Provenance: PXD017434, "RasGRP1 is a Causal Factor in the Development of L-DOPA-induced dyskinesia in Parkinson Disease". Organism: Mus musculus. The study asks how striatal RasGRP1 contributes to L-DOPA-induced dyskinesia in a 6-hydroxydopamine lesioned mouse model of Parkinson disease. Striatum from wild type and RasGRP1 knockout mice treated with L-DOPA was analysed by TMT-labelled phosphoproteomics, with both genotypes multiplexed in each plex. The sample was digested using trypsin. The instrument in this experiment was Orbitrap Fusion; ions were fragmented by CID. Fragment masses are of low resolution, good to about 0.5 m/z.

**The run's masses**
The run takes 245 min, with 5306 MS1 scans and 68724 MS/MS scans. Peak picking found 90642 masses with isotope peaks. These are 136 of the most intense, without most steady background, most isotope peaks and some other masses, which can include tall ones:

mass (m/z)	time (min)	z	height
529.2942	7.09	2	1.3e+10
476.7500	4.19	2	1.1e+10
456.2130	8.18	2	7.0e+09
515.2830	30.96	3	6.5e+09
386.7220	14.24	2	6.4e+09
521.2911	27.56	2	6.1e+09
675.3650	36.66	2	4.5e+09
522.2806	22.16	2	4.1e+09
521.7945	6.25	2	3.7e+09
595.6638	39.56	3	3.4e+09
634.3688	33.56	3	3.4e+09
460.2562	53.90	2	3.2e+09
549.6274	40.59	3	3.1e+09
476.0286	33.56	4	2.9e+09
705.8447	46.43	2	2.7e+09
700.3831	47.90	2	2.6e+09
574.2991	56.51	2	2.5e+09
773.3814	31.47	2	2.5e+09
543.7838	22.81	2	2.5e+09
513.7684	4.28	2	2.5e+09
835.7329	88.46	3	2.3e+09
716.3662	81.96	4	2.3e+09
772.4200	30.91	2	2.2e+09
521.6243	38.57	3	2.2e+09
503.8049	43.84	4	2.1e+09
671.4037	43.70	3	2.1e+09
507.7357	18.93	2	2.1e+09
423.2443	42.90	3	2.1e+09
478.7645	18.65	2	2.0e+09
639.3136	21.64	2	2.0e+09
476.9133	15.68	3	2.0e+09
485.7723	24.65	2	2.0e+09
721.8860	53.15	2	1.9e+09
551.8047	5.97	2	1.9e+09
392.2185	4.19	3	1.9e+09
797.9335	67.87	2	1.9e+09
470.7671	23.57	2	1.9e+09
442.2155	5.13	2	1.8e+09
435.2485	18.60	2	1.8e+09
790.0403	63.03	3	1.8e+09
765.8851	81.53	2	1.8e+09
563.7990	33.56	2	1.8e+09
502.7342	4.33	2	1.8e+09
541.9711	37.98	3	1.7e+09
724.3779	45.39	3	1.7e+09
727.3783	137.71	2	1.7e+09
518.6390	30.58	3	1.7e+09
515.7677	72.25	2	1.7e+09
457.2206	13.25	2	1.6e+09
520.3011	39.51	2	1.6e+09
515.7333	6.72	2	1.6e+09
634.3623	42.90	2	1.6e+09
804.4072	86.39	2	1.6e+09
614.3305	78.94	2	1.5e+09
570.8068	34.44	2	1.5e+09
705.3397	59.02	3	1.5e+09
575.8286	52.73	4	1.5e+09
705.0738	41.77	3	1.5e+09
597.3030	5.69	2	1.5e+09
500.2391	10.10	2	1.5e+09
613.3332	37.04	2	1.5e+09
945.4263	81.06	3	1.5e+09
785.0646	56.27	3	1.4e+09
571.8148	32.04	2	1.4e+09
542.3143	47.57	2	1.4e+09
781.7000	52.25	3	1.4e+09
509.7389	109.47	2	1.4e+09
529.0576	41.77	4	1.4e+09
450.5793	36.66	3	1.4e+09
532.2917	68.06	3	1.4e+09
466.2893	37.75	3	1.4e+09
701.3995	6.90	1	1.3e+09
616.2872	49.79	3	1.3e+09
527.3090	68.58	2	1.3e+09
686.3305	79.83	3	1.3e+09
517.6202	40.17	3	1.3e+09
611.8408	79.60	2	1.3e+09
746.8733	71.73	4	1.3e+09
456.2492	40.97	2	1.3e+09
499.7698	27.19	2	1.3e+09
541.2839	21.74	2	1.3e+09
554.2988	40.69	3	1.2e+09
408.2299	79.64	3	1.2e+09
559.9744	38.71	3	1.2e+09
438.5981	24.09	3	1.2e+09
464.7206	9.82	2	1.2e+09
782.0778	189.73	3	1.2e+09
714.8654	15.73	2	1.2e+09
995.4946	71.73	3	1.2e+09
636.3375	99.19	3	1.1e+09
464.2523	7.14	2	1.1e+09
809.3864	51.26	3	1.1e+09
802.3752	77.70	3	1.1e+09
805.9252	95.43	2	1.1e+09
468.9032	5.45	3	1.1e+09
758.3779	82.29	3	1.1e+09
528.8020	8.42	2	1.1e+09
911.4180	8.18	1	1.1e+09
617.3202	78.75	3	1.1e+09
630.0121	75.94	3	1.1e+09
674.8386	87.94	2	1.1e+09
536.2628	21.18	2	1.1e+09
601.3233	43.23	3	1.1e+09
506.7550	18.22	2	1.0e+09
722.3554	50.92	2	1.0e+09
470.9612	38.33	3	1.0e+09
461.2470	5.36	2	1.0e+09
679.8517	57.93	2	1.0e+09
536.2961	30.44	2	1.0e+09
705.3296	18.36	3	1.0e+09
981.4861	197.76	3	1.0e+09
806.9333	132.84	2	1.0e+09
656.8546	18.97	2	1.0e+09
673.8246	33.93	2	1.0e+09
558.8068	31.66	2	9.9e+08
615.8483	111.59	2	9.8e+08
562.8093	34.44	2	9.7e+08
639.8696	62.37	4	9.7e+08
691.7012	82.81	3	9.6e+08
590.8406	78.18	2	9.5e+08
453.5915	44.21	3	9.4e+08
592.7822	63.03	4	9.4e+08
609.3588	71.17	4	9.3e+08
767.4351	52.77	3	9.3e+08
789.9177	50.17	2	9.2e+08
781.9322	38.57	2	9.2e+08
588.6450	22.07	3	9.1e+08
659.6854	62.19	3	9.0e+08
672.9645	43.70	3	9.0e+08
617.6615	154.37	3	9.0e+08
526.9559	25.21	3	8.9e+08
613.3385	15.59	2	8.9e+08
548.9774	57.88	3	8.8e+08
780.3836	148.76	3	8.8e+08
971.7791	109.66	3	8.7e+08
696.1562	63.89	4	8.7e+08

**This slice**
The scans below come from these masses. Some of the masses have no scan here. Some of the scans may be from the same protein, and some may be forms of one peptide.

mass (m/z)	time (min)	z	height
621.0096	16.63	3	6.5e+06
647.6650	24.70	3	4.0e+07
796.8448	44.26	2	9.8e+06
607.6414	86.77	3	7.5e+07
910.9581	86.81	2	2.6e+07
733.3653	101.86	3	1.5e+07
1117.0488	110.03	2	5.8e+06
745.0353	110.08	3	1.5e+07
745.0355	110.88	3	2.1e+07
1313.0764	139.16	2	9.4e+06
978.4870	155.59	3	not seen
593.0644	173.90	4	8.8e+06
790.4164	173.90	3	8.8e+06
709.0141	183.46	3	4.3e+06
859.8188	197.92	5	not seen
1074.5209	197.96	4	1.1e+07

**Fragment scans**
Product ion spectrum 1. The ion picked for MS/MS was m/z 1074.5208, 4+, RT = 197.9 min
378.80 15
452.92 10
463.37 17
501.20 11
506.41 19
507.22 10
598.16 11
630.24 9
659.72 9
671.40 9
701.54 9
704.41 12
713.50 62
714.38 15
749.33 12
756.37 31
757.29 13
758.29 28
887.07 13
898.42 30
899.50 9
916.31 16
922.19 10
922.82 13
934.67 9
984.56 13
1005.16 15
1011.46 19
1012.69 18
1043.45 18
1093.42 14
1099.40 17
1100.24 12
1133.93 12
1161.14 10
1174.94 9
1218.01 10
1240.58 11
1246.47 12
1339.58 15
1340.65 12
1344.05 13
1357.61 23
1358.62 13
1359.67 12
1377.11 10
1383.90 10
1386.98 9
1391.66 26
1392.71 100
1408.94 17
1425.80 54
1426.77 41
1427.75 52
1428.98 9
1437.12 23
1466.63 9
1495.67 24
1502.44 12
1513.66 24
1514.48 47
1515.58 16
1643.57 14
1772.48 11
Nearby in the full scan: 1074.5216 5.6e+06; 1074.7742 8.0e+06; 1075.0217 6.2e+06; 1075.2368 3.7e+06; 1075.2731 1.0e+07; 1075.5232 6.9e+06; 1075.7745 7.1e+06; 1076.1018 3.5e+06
Labelled peaks: 713.50 (y12++), 1425.80 (y12+), 1426.77 (y12+ isotope), 756.37 (y5+), 898.42 (b6-H2O+), 1391.66 (y25++), 1495.67 (b12-H2O+), 1513.66 (b12+), 1357.61 (a11+), 506.41 (y8++), 1011.46 (y8+), 1099.40 (b9-H3PO4+), 463.37 (y2+), 916.31 (b6+), 378.80 (y5++), 757.29 (y5+ isotope), 1100.24 (b9-H3PO4+ isotope), 1218.01 (y21++), 1377.11 (b24-H2O++), 899.50 (b6-H2O+ isotope), 1386.98 (b25-H3PO4++), 671.40 (b5-H3PO4+)
Candidate: [TMT6plex]-TS[Phospho]PSSFPSPSTQPPGPSWTATFDTVPMDAPTGPPVSK[TMT6plex]
Estimated probability: 0.60
Could also be: [TMT6plex]-TSPS[Phospho]SFPSPSTQPPGPSWTATFDTVPMDAPTGPPVSK[TMT6plex] (prob. 0.15); [TMT6plex]-TSPSS[Phospho]FPSPSTQPPGPSWTATFDTVPMDAPTGPPVSK[TMT6plex] (prob. 0.05); [TMT6plex]-T[Phospho]SPSSFPSPSTQPPGPSWTATFDTVPMDAPTGPPVSK[TMT6plex] (prob. 0.05)
Protein: Serine/threonine-protein phosphatase 6 regulatory subunit 1 (Ppp6r1, Q7TSI3)

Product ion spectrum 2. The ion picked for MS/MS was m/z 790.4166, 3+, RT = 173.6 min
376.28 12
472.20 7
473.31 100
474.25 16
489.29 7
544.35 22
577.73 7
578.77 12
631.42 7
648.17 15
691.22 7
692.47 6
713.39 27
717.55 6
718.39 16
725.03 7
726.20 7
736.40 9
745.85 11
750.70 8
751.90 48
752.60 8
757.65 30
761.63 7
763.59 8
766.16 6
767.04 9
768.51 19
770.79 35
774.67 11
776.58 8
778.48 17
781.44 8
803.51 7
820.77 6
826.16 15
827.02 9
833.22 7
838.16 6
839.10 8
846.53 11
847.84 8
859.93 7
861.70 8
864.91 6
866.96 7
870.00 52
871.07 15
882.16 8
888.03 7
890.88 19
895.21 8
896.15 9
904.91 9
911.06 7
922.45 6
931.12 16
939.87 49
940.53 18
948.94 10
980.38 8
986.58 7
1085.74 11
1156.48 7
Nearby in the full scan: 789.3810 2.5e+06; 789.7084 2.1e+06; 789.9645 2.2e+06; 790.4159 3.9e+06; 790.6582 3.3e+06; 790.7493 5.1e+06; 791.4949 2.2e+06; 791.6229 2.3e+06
Labelled peaks: 473.31 (y2+), 870.00 (b14++), 939.87 (b16-H2O++), 751.90 (y13-H3PO4++), 757.65 (precursor-H3PO4+++), 713.39 (b12-H3PO4++), 544.35 (y3+), 474.25 (y2+ isotope), 718.39 (y5+), 578.77 (b9++), 376.28 (y1+), 846.53 (y6+), 1085.74 (b8+), 948.94 (b16++), 631.42 (y4+), 986.58 (b7+)
Candidate: [TMT6plex]-VEQALSEVASS[Phospho]LQSSAPK[TMT6plex]
Estimated probability: 0.70
Could also be: [TMT6plex]-VEQALSEVAS[Phospho]SLQSSAPK[TMT6plex] (prob. 0.25)
Protein: Tetratricopeptide repeat protein 7B (Ttc7b, E9Q6P5)

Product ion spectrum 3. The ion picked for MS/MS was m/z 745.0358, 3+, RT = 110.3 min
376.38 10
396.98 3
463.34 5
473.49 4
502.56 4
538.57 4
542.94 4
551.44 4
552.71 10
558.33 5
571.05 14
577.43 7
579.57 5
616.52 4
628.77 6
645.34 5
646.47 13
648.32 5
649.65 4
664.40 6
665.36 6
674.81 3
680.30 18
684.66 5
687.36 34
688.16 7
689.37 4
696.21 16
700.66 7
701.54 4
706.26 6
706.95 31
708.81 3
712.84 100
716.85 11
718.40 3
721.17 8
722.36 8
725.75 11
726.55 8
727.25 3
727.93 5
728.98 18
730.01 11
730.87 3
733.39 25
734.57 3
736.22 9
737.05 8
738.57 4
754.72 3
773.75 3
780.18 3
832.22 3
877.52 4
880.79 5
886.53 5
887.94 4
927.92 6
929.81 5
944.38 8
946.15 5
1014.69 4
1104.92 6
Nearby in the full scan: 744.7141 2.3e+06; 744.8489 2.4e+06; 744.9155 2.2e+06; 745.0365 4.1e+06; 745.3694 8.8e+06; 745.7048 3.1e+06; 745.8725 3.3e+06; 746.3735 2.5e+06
Labelled peaks: 712.84 (precursor-H3PO4+++), 687.36 (b5+), 680.30 (b12-H3PO4++), 728.98 (b12++), 571.05 (b10-H2O++), 646.47 (y4-H2O+), 376.38 (y1+), 736.22 (b13-H3PO4++), 944.38 (y6+), 688.16 (b5+ isotope), 577.43 (y3+), 664.40 (y4+), 463.34 (y2+), 886.53 (b7+), 616.52 (b4+), 1014.69 (b8+)
Candidate: [TMT6plex]-SDIAAAQQSGMS[Phospho]LSNSK[TMT6plex]
Estimated probability: 0.85
Could also be: [TMT6plex]-SDIAAAQQSGMSLS[Phospho]NSK[TMT6plex] (prob. 0.10)
Protein: Septin 8 (Septin8, B1AQZ0)

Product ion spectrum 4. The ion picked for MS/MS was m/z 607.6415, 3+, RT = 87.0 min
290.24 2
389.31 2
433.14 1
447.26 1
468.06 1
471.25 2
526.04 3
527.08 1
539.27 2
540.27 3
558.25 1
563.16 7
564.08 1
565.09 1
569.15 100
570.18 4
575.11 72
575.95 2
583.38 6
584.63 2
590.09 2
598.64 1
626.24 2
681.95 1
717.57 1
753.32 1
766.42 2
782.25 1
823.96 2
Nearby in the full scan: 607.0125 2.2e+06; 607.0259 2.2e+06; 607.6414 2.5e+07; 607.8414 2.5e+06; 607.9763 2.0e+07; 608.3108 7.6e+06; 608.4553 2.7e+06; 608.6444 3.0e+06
Labelled peaks: 575.11 (precursor-H3PO4+++), 823.96 (b13++), 471.25 (y8++)
Candidate: [TMT6plex]-LPVS[Phospho]SSTSNLHVDR
Estimated probability: 0.35
Could also be: [TMT6plex]-LPVSS[Phospho]STSNLHVDR (prob. 0.30); [TMT6plex]-LPVSSS[Phospho]TSNLHVDR (prob. 0.25); [TMT6plex]-LPVSSSTS[Phospho]NLHVDR (prob. 0.05)
Protein: Tetratricopeptide repeat protein 7B (Ttc7b, E9Q6P5)

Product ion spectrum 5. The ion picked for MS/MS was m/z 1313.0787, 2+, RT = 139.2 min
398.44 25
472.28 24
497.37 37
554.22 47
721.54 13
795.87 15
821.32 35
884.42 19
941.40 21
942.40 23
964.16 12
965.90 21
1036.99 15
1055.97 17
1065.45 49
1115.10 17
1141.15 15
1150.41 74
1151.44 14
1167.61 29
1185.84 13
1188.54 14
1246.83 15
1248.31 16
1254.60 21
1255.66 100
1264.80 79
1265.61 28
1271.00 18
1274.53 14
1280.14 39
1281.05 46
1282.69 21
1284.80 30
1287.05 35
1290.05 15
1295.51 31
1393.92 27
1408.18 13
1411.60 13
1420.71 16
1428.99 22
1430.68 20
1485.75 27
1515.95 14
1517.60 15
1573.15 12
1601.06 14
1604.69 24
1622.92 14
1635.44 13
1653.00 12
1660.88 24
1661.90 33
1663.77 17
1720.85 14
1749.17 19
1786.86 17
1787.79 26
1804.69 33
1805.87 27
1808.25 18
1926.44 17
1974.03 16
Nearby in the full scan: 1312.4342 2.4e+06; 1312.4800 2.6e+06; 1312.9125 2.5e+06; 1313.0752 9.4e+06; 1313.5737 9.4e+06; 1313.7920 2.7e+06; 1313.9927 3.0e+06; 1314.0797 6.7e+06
Labelled peaks: 1150.41 (y24++), 554.22 (b7+), 497.37 (b6+), 821.32 (b10+), 1804.69 (y18+), 1167.61 (y11+), 1805.87 (y18+ isotope), 1787.79 (y18-NH3+), 398.44 (b5+), 1660.88 (y16+), 472.28 (y4+), 941.40 (y9+), 1430.68 (a17+), 884.42 (y8+), 1974.03 (y21-H3PO4+), 1141.15 (y24-H2O++), 1185.84 (y25++)
Candidate: [Acetyl]-AAAAAVGPGLGSGPGDS[Phospho]PEGPEADAPER
Estimated probability: 0.80
Could also be: [Acetyl]-AAAAAVGPGLGS[Phospho]GPGDSPEGPEADAPER (prob. 0.10)
Protein: Vacuolar protein sorting-associated protein 51 homolog (Vps51, Q3UVL4)

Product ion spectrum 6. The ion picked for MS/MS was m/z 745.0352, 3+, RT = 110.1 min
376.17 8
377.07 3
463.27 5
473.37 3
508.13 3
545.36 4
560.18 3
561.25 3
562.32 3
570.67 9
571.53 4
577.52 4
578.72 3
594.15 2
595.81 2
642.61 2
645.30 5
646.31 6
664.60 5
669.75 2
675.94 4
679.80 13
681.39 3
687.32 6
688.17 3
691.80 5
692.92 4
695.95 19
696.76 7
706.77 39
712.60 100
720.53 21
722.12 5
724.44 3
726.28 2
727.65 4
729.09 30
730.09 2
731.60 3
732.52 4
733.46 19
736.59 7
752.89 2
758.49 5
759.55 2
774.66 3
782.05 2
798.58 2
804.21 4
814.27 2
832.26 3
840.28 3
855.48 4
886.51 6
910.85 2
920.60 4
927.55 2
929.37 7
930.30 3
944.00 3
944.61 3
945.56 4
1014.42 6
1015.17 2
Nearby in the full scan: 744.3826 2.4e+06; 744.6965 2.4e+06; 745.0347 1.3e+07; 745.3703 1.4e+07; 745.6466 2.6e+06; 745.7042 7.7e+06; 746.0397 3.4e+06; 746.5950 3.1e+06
Same precursor as scan 3 and at about the same time. Recurring here: scan 3's b5+, b7+, b12++, y1+ and y2+.
Labelled peaks: 712.60 (precursor-H3PO4+++), 729.09 (b12++), 679.80 (b12-H3PO4++), 570.67 (b10-H2O++), 376.17 (y1+), 687.32 (b5+), 886.51 (b7+), 758.49 (b6+), 463.27 (y2+), 545.36 (b3+), 377.07 (y1+ isotope), 688.17 (b5+ isotope), 759.55 (b6+ isotope)
Candidate: [TMT6plex]-SDIAAAQQSGMS[Phospho]LSNSK[TMT6plex]
Estimated probability: 0.75
Could also be: [TMT6plex]-SDIAAAQQS[Phospho]GMSLSNSK[TMT6plex] (prob. 0.20); [TMT6plex]-SDIAAAQQSGMSLS[Phospho]NSK[TMT6plex] (prob. 0.05)
Protein: Septin 8 (Septin8, B1AQZ0)

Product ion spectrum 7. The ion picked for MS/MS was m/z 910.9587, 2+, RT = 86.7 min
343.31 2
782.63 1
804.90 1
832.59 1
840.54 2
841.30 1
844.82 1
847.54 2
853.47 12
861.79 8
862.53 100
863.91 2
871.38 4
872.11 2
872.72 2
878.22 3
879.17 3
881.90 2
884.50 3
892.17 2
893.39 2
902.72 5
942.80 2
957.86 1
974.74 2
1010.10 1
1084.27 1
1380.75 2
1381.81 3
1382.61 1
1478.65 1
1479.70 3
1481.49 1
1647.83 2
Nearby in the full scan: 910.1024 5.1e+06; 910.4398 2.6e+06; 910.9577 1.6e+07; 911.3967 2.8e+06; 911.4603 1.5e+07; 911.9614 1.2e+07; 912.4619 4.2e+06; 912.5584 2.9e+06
Labelled peaks: 1381.81 (y12+), 343.31 (b1+), 1380.75 (y13-H3PO4+), 782.63 (b6-H3PO4+), 1382.61 (y12+ isotope)
Candidate: [TMT6plex]-LPVSSS[Phospho]TSNLHVDR
Estimated probability: 0.25
Could also be: [TMT6plex]-LPVS[Phospho]SSTSNLHVDR (prob. 0.20); [TMT6plex]-LPVSS[Phospho]STSNLHVDR (prob. 0.20); [TMT6plex]-LPVSSST[Phospho]SNLHVDR (prob. 0.10)
Protein: Tetratricopeptide repeat protein 7B (Ttc7b, E9Q6P5), if the peptide is right

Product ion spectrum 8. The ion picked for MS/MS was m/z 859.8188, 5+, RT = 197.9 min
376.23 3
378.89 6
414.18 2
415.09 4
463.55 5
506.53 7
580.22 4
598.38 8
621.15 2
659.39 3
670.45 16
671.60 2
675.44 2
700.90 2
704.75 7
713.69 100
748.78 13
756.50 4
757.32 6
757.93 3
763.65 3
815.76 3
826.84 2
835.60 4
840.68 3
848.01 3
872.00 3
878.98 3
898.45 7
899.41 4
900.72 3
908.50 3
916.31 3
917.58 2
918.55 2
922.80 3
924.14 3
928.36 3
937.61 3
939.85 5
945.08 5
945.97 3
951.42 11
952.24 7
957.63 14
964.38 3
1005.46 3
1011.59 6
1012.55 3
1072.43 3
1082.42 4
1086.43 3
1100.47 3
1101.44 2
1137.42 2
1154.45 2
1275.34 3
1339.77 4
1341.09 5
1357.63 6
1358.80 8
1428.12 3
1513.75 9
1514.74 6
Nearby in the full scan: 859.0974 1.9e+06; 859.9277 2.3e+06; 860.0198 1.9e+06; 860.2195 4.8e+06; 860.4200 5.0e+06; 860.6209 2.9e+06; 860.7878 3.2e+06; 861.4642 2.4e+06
Labelled peaks: 713.69 (y12++), 1513.75 (b12+), 898.45 (b6-H2O+), 1011.59 (y8+), 1514.74 (b12+ isotope), 756.50 (y5+), 899.41 (b6-H2O+ isotope), 916.31 (b6+), 659.39 (y4+), 1012.55 (y8+ isotope), 376.23 (y1+), 1100.47 (b8+), 1101.44 (b8+ isotope)
Candidate: [TMT6plex]-TS[Phospho]PSSFPSPSTQPPGPSWTATFDTVPMDAPTGPPVSK[TMT6plex]
Estimated probability: 0.55
Could also be: [TMT6plex]-TSPS[Phospho]SFPSPSTQPPGPSWTATFDTVPMDAPTGPPVSK[TMT6plex] (prob. 0.15); [TMT6plex]-T[Phospho]SPSSFPSPSTQPPGPSWTATFDTVPMDAPTGPPVSK[TMT6plex] (prob. 0.05); [TMT6plex]-TSPSS[Phospho]FPSPSTQPPGPSWTATFDTVPMDAPTGPPVSK[TMT6plex] (prob. 0.05)
Protein: Serine/threonine-protein phosphatase 6 regulatory subunit 1 (Ppp6r1, Q7TSI3)

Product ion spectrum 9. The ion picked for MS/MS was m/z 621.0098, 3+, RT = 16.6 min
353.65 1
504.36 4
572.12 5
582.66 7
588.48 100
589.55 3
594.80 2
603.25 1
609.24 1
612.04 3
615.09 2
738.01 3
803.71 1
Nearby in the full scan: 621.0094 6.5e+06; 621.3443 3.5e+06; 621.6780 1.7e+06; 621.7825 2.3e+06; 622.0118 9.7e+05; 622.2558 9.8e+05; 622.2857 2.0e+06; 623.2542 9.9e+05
Labelled peaks: 588.48 (precursor-H3PO4+++)
Candidate: [TMT6plex]-K[TMT6plex]AQSS[Phospho]DSSK[TMT6plex]R
Estimated probability: 0.20
Could also be: [TMT6plex]-K[TMT6plex]AQS[Phospho]SDSSK[TMT6plex]R (prob. 0.15); [TMT6plex]-K[TMT6plex]AQSSDSS[Phospho]K[TMT6plex]R (prob. 0.10); [TMT6plex]-K[TMT6plex]AQSSDS[Phospho]SK[TMT6plex]R (prob. 0.10)
Protein: Vacuolar protein sorting-associated protein 51 homolog (Vps51, Q3UVL4), if the peptide is right

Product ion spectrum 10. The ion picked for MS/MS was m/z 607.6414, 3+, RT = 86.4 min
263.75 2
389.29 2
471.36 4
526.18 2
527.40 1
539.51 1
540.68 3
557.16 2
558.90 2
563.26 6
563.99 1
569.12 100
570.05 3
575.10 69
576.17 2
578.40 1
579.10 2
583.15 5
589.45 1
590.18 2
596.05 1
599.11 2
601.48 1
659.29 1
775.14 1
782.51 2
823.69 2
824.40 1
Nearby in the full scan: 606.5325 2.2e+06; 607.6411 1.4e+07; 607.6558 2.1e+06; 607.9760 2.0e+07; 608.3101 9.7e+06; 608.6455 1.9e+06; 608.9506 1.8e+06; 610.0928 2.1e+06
Labelled peaks: 575.10 (precursor-H3PO4+++), 471.36 (y8++), 782.51 (b6-H3PO4+), 263.75 (y4++)
Candidate: [TMT6plex]-LPVS[Phospho]SSTSNLHVDR
Estimated probability: 0.30
Could also be: [TMT6plex]-LPVSS[Phospho]STSNLHVDR (prob. 0.25); [TMT6plex]-LPVSSS[Phospho]TSNLHVDR (prob. 0.20); [TMT6plex]-LPVSSSTS[Phospho]NLHVDR (prob. 0.05)
Protein: Tetratricopeptide repeat protein 7B (Ttc7b, E9Q6P5)

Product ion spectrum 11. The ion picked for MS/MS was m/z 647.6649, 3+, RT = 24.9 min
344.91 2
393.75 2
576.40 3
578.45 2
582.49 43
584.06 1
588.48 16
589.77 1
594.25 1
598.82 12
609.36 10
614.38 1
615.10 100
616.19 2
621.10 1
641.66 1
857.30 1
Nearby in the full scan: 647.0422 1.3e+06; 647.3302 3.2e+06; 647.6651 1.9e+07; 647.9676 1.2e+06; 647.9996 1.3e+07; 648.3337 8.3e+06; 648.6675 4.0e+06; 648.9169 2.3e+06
Labelled peaks: 615.10 (precursor-H3PO4+++)
Candidate: [TMT6plex]-K[TMT6plex]AQS[Phospho]SDS[Phospho]SK[TMT6plex]R
Estimated probability: 0.15
Could also be: [TMT6plex]-K[TMT6plex]AQSS[Phospho]DS[Phospho]SK[TMT6plex]R (prob. 0.15); [TMT6plex]-K[TMT6plex]AQS[Phospho]SDSS[Phospho]K[TMT6plex]R (prob. 0.10); [TMT6plex]-K[TMT6plex]AQSSDS[Phospho]S[Phospho]K[TMT6plex]R (prob. 0.10)
Protein: Vacuolar protein sorting-associated protein 51 homolog (Vps51, Q3UVL4), if the peptide is right

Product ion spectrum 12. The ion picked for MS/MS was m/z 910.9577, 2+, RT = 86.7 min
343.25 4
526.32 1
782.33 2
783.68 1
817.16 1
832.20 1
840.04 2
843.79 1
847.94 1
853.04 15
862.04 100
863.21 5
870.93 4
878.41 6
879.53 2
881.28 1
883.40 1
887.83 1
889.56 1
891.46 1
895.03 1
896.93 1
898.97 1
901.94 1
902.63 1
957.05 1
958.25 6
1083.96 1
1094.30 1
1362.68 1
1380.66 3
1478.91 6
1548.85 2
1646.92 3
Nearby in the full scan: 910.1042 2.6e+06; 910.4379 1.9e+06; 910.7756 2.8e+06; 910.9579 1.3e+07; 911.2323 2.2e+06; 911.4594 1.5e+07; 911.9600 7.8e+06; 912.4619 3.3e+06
Labelled peaks: 862.04 (precursor-H3PO4++), 1478.91 (y13+), 343.25 (b1+), 1646.92 (b13+), 1380.66 (y13-H3PO4+), 782.33 (b6-H2O+), 1548.85 (b13-H3PO4+), 526.32 (y4+)
Candidate: [TMT6plex]-LPVSSSTS[Phospho]NLHVDR
Estimated probability: 0.20
Could also be: [TMT6plex]-LPVS[Phospho]SSTSNLHVDR (prob. 0.20); [TMT6plex]-LPVSS[Phospho]STSNLHVDR (prob. 0.20); [TMT6plex]-LPVSSS[Phospho]TSNLHVDR (prob. 0.15)
Protein: Tetratricopeptide repeat protein 7B (Ttc7b, E9Q6P5), if the peptide is right

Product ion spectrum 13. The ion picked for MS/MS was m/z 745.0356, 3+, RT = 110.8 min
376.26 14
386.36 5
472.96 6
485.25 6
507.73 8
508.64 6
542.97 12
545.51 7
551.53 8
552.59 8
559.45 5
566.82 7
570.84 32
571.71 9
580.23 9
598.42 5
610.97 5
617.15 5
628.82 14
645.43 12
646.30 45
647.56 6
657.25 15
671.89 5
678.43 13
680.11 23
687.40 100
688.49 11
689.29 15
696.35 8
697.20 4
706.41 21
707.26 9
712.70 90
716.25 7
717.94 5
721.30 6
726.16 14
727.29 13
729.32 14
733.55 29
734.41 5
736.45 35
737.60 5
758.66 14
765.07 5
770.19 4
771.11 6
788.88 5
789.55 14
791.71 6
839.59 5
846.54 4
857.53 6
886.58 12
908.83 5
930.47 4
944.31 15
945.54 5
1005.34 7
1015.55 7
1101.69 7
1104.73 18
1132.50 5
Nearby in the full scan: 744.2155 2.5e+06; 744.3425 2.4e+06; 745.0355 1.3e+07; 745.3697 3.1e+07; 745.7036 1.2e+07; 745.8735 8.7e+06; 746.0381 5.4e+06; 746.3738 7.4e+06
Same precursor as scan 3. A modification may sit on another residue here, which would move the fragments between the two sites. The peaks in common include that scan's b5+, b7+, y1+ and y6+.
Labelled peaks: 687.40 (b5+), 712.70 (precursor-H3PO4+++), 646.30 (y4-H3PO4+), 736.45 (b13-H2O++), 570.84 (b10-H2O++), 680.11 (b12-H2O++), 944.31 (y6+), 689.29 (y11-H3PO4++ or b12++), 657.25 (y3+), 376.26 (y1+), 729.32 (y11-H2O++), 758.66 (b6+), 645.43 (b11++), 886.58 (b7+), 688.49 (b5+ isotope), 580.23 (b10++), 507.73 (b8++), 566.82 (y8++), 1101.69 (b9+), 857.53 (y5+), 788.88 (b14++), 598.42 (b4-H2O+), 559.45 (y3-H3PO4+), 1132.50 (y8+), 846.54 (y6-H3PO4+)
Candidate: [TMT6plex]-SDIAAAQQSGMSLSNS[Phospho]K[TMT6plex]
Estimated probability: 0.98
Could also be: none found
Protein: Septin 8 (Septin8, B1AQZ0)

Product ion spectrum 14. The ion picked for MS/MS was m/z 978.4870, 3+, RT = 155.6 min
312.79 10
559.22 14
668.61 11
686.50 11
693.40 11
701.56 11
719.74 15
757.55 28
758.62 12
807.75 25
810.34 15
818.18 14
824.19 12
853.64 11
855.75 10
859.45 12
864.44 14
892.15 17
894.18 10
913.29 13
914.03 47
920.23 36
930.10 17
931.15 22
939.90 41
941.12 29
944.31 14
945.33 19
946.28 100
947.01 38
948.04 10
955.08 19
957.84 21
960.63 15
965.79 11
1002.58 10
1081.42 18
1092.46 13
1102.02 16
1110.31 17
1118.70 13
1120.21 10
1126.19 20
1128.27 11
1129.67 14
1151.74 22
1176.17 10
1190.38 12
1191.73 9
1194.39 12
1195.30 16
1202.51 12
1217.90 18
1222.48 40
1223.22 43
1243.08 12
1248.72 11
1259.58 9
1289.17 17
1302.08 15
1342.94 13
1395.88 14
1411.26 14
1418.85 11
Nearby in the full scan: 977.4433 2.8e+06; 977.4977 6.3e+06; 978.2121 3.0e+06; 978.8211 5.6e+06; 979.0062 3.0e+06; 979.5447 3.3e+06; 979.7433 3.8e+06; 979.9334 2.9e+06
Labelled peaks: 946.28 (precursor-H3PO4+++), 920.23 (b14-H3PO4++), 1302.08 (y21++), 824.19 (y13++), 701.56 (y5+), 686.50 (b4+), 1259.58 (b19++ or a9+)
Candidate: [TMT6plex]-TLQNS[Phospho]PSLHSRYWGAPQQREIR
Estimated probability: 0.25
Could also be: [TMT6plex]-EVS[Phospho]FSNK[TMT6plex]PYFRGEFC[Carbamidomethyl]SQGVR selected as M+1 (prob. 0.10)

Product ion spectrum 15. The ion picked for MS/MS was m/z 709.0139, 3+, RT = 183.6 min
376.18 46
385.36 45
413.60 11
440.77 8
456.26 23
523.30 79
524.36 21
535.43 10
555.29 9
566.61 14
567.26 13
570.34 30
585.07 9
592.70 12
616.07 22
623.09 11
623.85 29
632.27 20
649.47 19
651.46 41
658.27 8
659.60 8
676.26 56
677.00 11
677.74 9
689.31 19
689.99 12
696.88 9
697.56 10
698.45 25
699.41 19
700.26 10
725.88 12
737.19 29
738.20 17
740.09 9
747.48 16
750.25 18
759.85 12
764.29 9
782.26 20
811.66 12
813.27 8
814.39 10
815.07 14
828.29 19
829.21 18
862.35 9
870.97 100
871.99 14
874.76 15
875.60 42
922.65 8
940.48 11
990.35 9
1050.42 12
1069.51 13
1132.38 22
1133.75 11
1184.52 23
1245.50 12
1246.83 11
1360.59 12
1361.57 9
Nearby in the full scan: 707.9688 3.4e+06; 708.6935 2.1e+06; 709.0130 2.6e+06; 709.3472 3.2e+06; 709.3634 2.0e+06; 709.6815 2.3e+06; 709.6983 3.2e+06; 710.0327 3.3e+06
Labelled peaks: 870.97 (b13++), 676.26 (precursor-H3PO4+++), 385.36 (y3+), 570.34 (y5+), 1184.52 (b8+), 456.26 (y4+), 828.29 (y7+), 699.41 (y6+), 649.47 (b9++), 1069.51 (b7+), 592.70 (b8++), 940.48 (b6+)
Candidate: [TMT6plex]-SS[Phospho]LETLEDIEENAPLR
Estimated probability: 0.70
Could also be: [TMT6plex]-SSLET[Phospho]LEDIEENAPLR (prob. 0.15); [TMT6plex]-S[Phospho]SLETLEDIEENAPLR (prob. 0.10)
Protein: CDK5 and ABL1 enzyme substrate 1 (Cables1, Q9ESJ1)

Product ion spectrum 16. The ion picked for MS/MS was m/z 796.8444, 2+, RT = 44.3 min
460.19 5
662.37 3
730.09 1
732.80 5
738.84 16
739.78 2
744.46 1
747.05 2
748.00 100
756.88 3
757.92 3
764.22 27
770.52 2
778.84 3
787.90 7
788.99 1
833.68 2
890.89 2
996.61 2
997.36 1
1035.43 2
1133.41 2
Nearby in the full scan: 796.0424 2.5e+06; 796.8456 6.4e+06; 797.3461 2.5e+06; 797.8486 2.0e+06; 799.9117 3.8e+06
Labelled peaks: 748.00 (precursor-H3PO4++), 764.22 (b5+), 787.90 (precursor-H2O++), 460.19 (y4+), 662.37 (y6+), 1035.43 (b8-H3PO4+), 1133.41 (b8+)
Candidate: [TMT6plex]-LC[Carbamidomethyl]SSSS[Phospho]SDTSPR
Estimated probability: 0.30
Could also be: [TMT6plex]-LC[Carbamidomethyl]S[Phospho]SSSSDTSPR (prob. 0.25); [TMT6plex]-LC[Carbamidomethyl]SS[Phospho]SSSDTSPR (prob. 0.20); [TMT6plex]-LC[Carbamidomethyl]SSS[Phospho]SSDTSPR (prob. 0.10)
Protein: Zinc finger C3HC-type protein 1 (Zc3hc1, Q80YV2)

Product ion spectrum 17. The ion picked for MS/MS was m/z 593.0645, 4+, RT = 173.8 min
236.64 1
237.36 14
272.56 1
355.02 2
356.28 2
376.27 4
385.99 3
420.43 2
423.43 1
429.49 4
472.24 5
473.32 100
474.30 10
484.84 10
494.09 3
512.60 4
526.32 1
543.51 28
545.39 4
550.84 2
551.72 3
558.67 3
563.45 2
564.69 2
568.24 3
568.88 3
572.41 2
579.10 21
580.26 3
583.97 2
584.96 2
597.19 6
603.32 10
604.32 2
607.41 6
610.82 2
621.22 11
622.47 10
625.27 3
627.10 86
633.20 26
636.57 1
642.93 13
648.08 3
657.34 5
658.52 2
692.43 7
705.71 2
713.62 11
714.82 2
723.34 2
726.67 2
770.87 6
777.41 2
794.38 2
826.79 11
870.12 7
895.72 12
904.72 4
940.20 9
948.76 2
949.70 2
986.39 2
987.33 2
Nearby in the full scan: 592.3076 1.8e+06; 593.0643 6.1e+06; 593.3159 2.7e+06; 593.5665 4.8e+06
Labelled peaks: 473.32 (y2+), 543.51 (b8++), 579.10 (b9++), 237.36 (y2++), 642.93 (y10++), 713.62 (b12-H3PO4++), 826.79 (b13++), 474.30 (y2+ isotope), 940.20 (b16-H2O++), 870.12 (b14++), 692.43 (y11++), 607.41 (y9++), 657.34 (b4+), 376.27 (y1+), 568.24 (b3-H2O+), 986.39 (b7+), 658.52 (b4+ isotope)
Candidate: [TMT6plex]-VEQALSEVASS[Phospho]LQSSAPK[TMT6plex]
Estimated probability: 0.75
Could also be: [TMT6plex]-VEQALSEVAS[Phospho]SLQSSAPK[TMT6plex] (prob. 0.10); [TMT6plex]-VEQALSEVASSLQSS[Phospho]APK[TMT6plex] (prob. 0.05); [TMT6plex]-VEQALSEVASSLQS[Phospho]SAPK[TMT6plex] (prob. 0.05)
Protein: Tetratricopeptide repeat protein 7B (Ttc7b, E9Q6P5)

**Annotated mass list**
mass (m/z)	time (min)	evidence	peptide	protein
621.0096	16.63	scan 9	[TMT6plex]-K[TMT6plex]AQSS[Phospho]DSSK[TMT6plex]R (only a guess)	Vps51, if the peptide is right
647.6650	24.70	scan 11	[TMT6plex]-K[TMT6plex]AQS[Phospho]SDS[Phospho]SK[TMT6plex]R (only a guess)	Vps51, if the peptide is right
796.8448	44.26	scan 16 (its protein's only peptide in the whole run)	[TMT6plex]-LC[Carbamidomethyl]SSSS[Phospho]SDTSPR (site uncertain)	Zc3hc1 (rests on one peptide)
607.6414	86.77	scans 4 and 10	[TMT6plex]-LPVS[Phospho]SSTSNLHVDR (site uncertain)	Ttc7b
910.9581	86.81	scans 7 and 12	[TMT6plex]-LPVSSS[Phospho]TSNLHVDR (only a guess)	Ttc7b, if the peptide is right
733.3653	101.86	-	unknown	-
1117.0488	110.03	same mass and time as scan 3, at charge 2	[TMT6plex]-SDIAAAQQSGMS[Phospho]LSNSK[TMT6plex] (site uncertain)	Septin8
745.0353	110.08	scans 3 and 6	[TMT6plex]-SDIAAAQQSGMS[Phospho]LSNSK[TMT6plex] (site uncertain)	Septin8
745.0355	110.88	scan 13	[TMT6plex]-SDIAAAQQSGMSLSNS[Phospho]K[TMT6plex]	Septin8
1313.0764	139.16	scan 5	[Acetyl]-AAAAAVGPGLGSGPGDS[Phospho]PEGPEADAPER (site uncertain)	Vps51
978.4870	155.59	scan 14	[TMT6plex]-TLQNS[Phospho]PSLHSRYWGAPQQREIR (only a guess)	-
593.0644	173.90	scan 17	[TMT6plex]-VEQALSEVASS[Phospho]LQSSAPK[TMT6plex] (site uncertain)	Ttc7b
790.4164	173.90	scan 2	[TMT6plex]-VEQALSEVASS[Phospho]LQSSAPK[TMT6plex] (site uncertain)	Ttc7b
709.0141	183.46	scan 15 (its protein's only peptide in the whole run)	[TMT6plex]-SS[Phospho]LETLEDIEENAPLR (site uncertain)	Cables1 (rests on one peptide)
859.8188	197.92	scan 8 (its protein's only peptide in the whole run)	[TMT6plex]-TS[Phospho]PSSFPSPSTQPPGPSWTATFDTVPMDAPTGPPVSK[TMT6plex] (site uncertain)	Ppp6r1 (rests on one peptide)
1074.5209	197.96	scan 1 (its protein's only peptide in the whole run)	[TMT6plex]-TS[Phospho]PSSFPSPSTQPPGPSWTATFDTVPMDAPTGPPVSK[TMT6plex] (site uncertain)	Ppp6r1 (rests on one peptide)

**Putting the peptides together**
- Scans 2, 4, 10 and 17: 2 peptides of Tetratricopeptide repeat protein 7B (Ttc7b, E9Q6P5). These scans cover residues 155-168 and 668-685 of its 843 residues. Scans 7 and 12 may belong here too.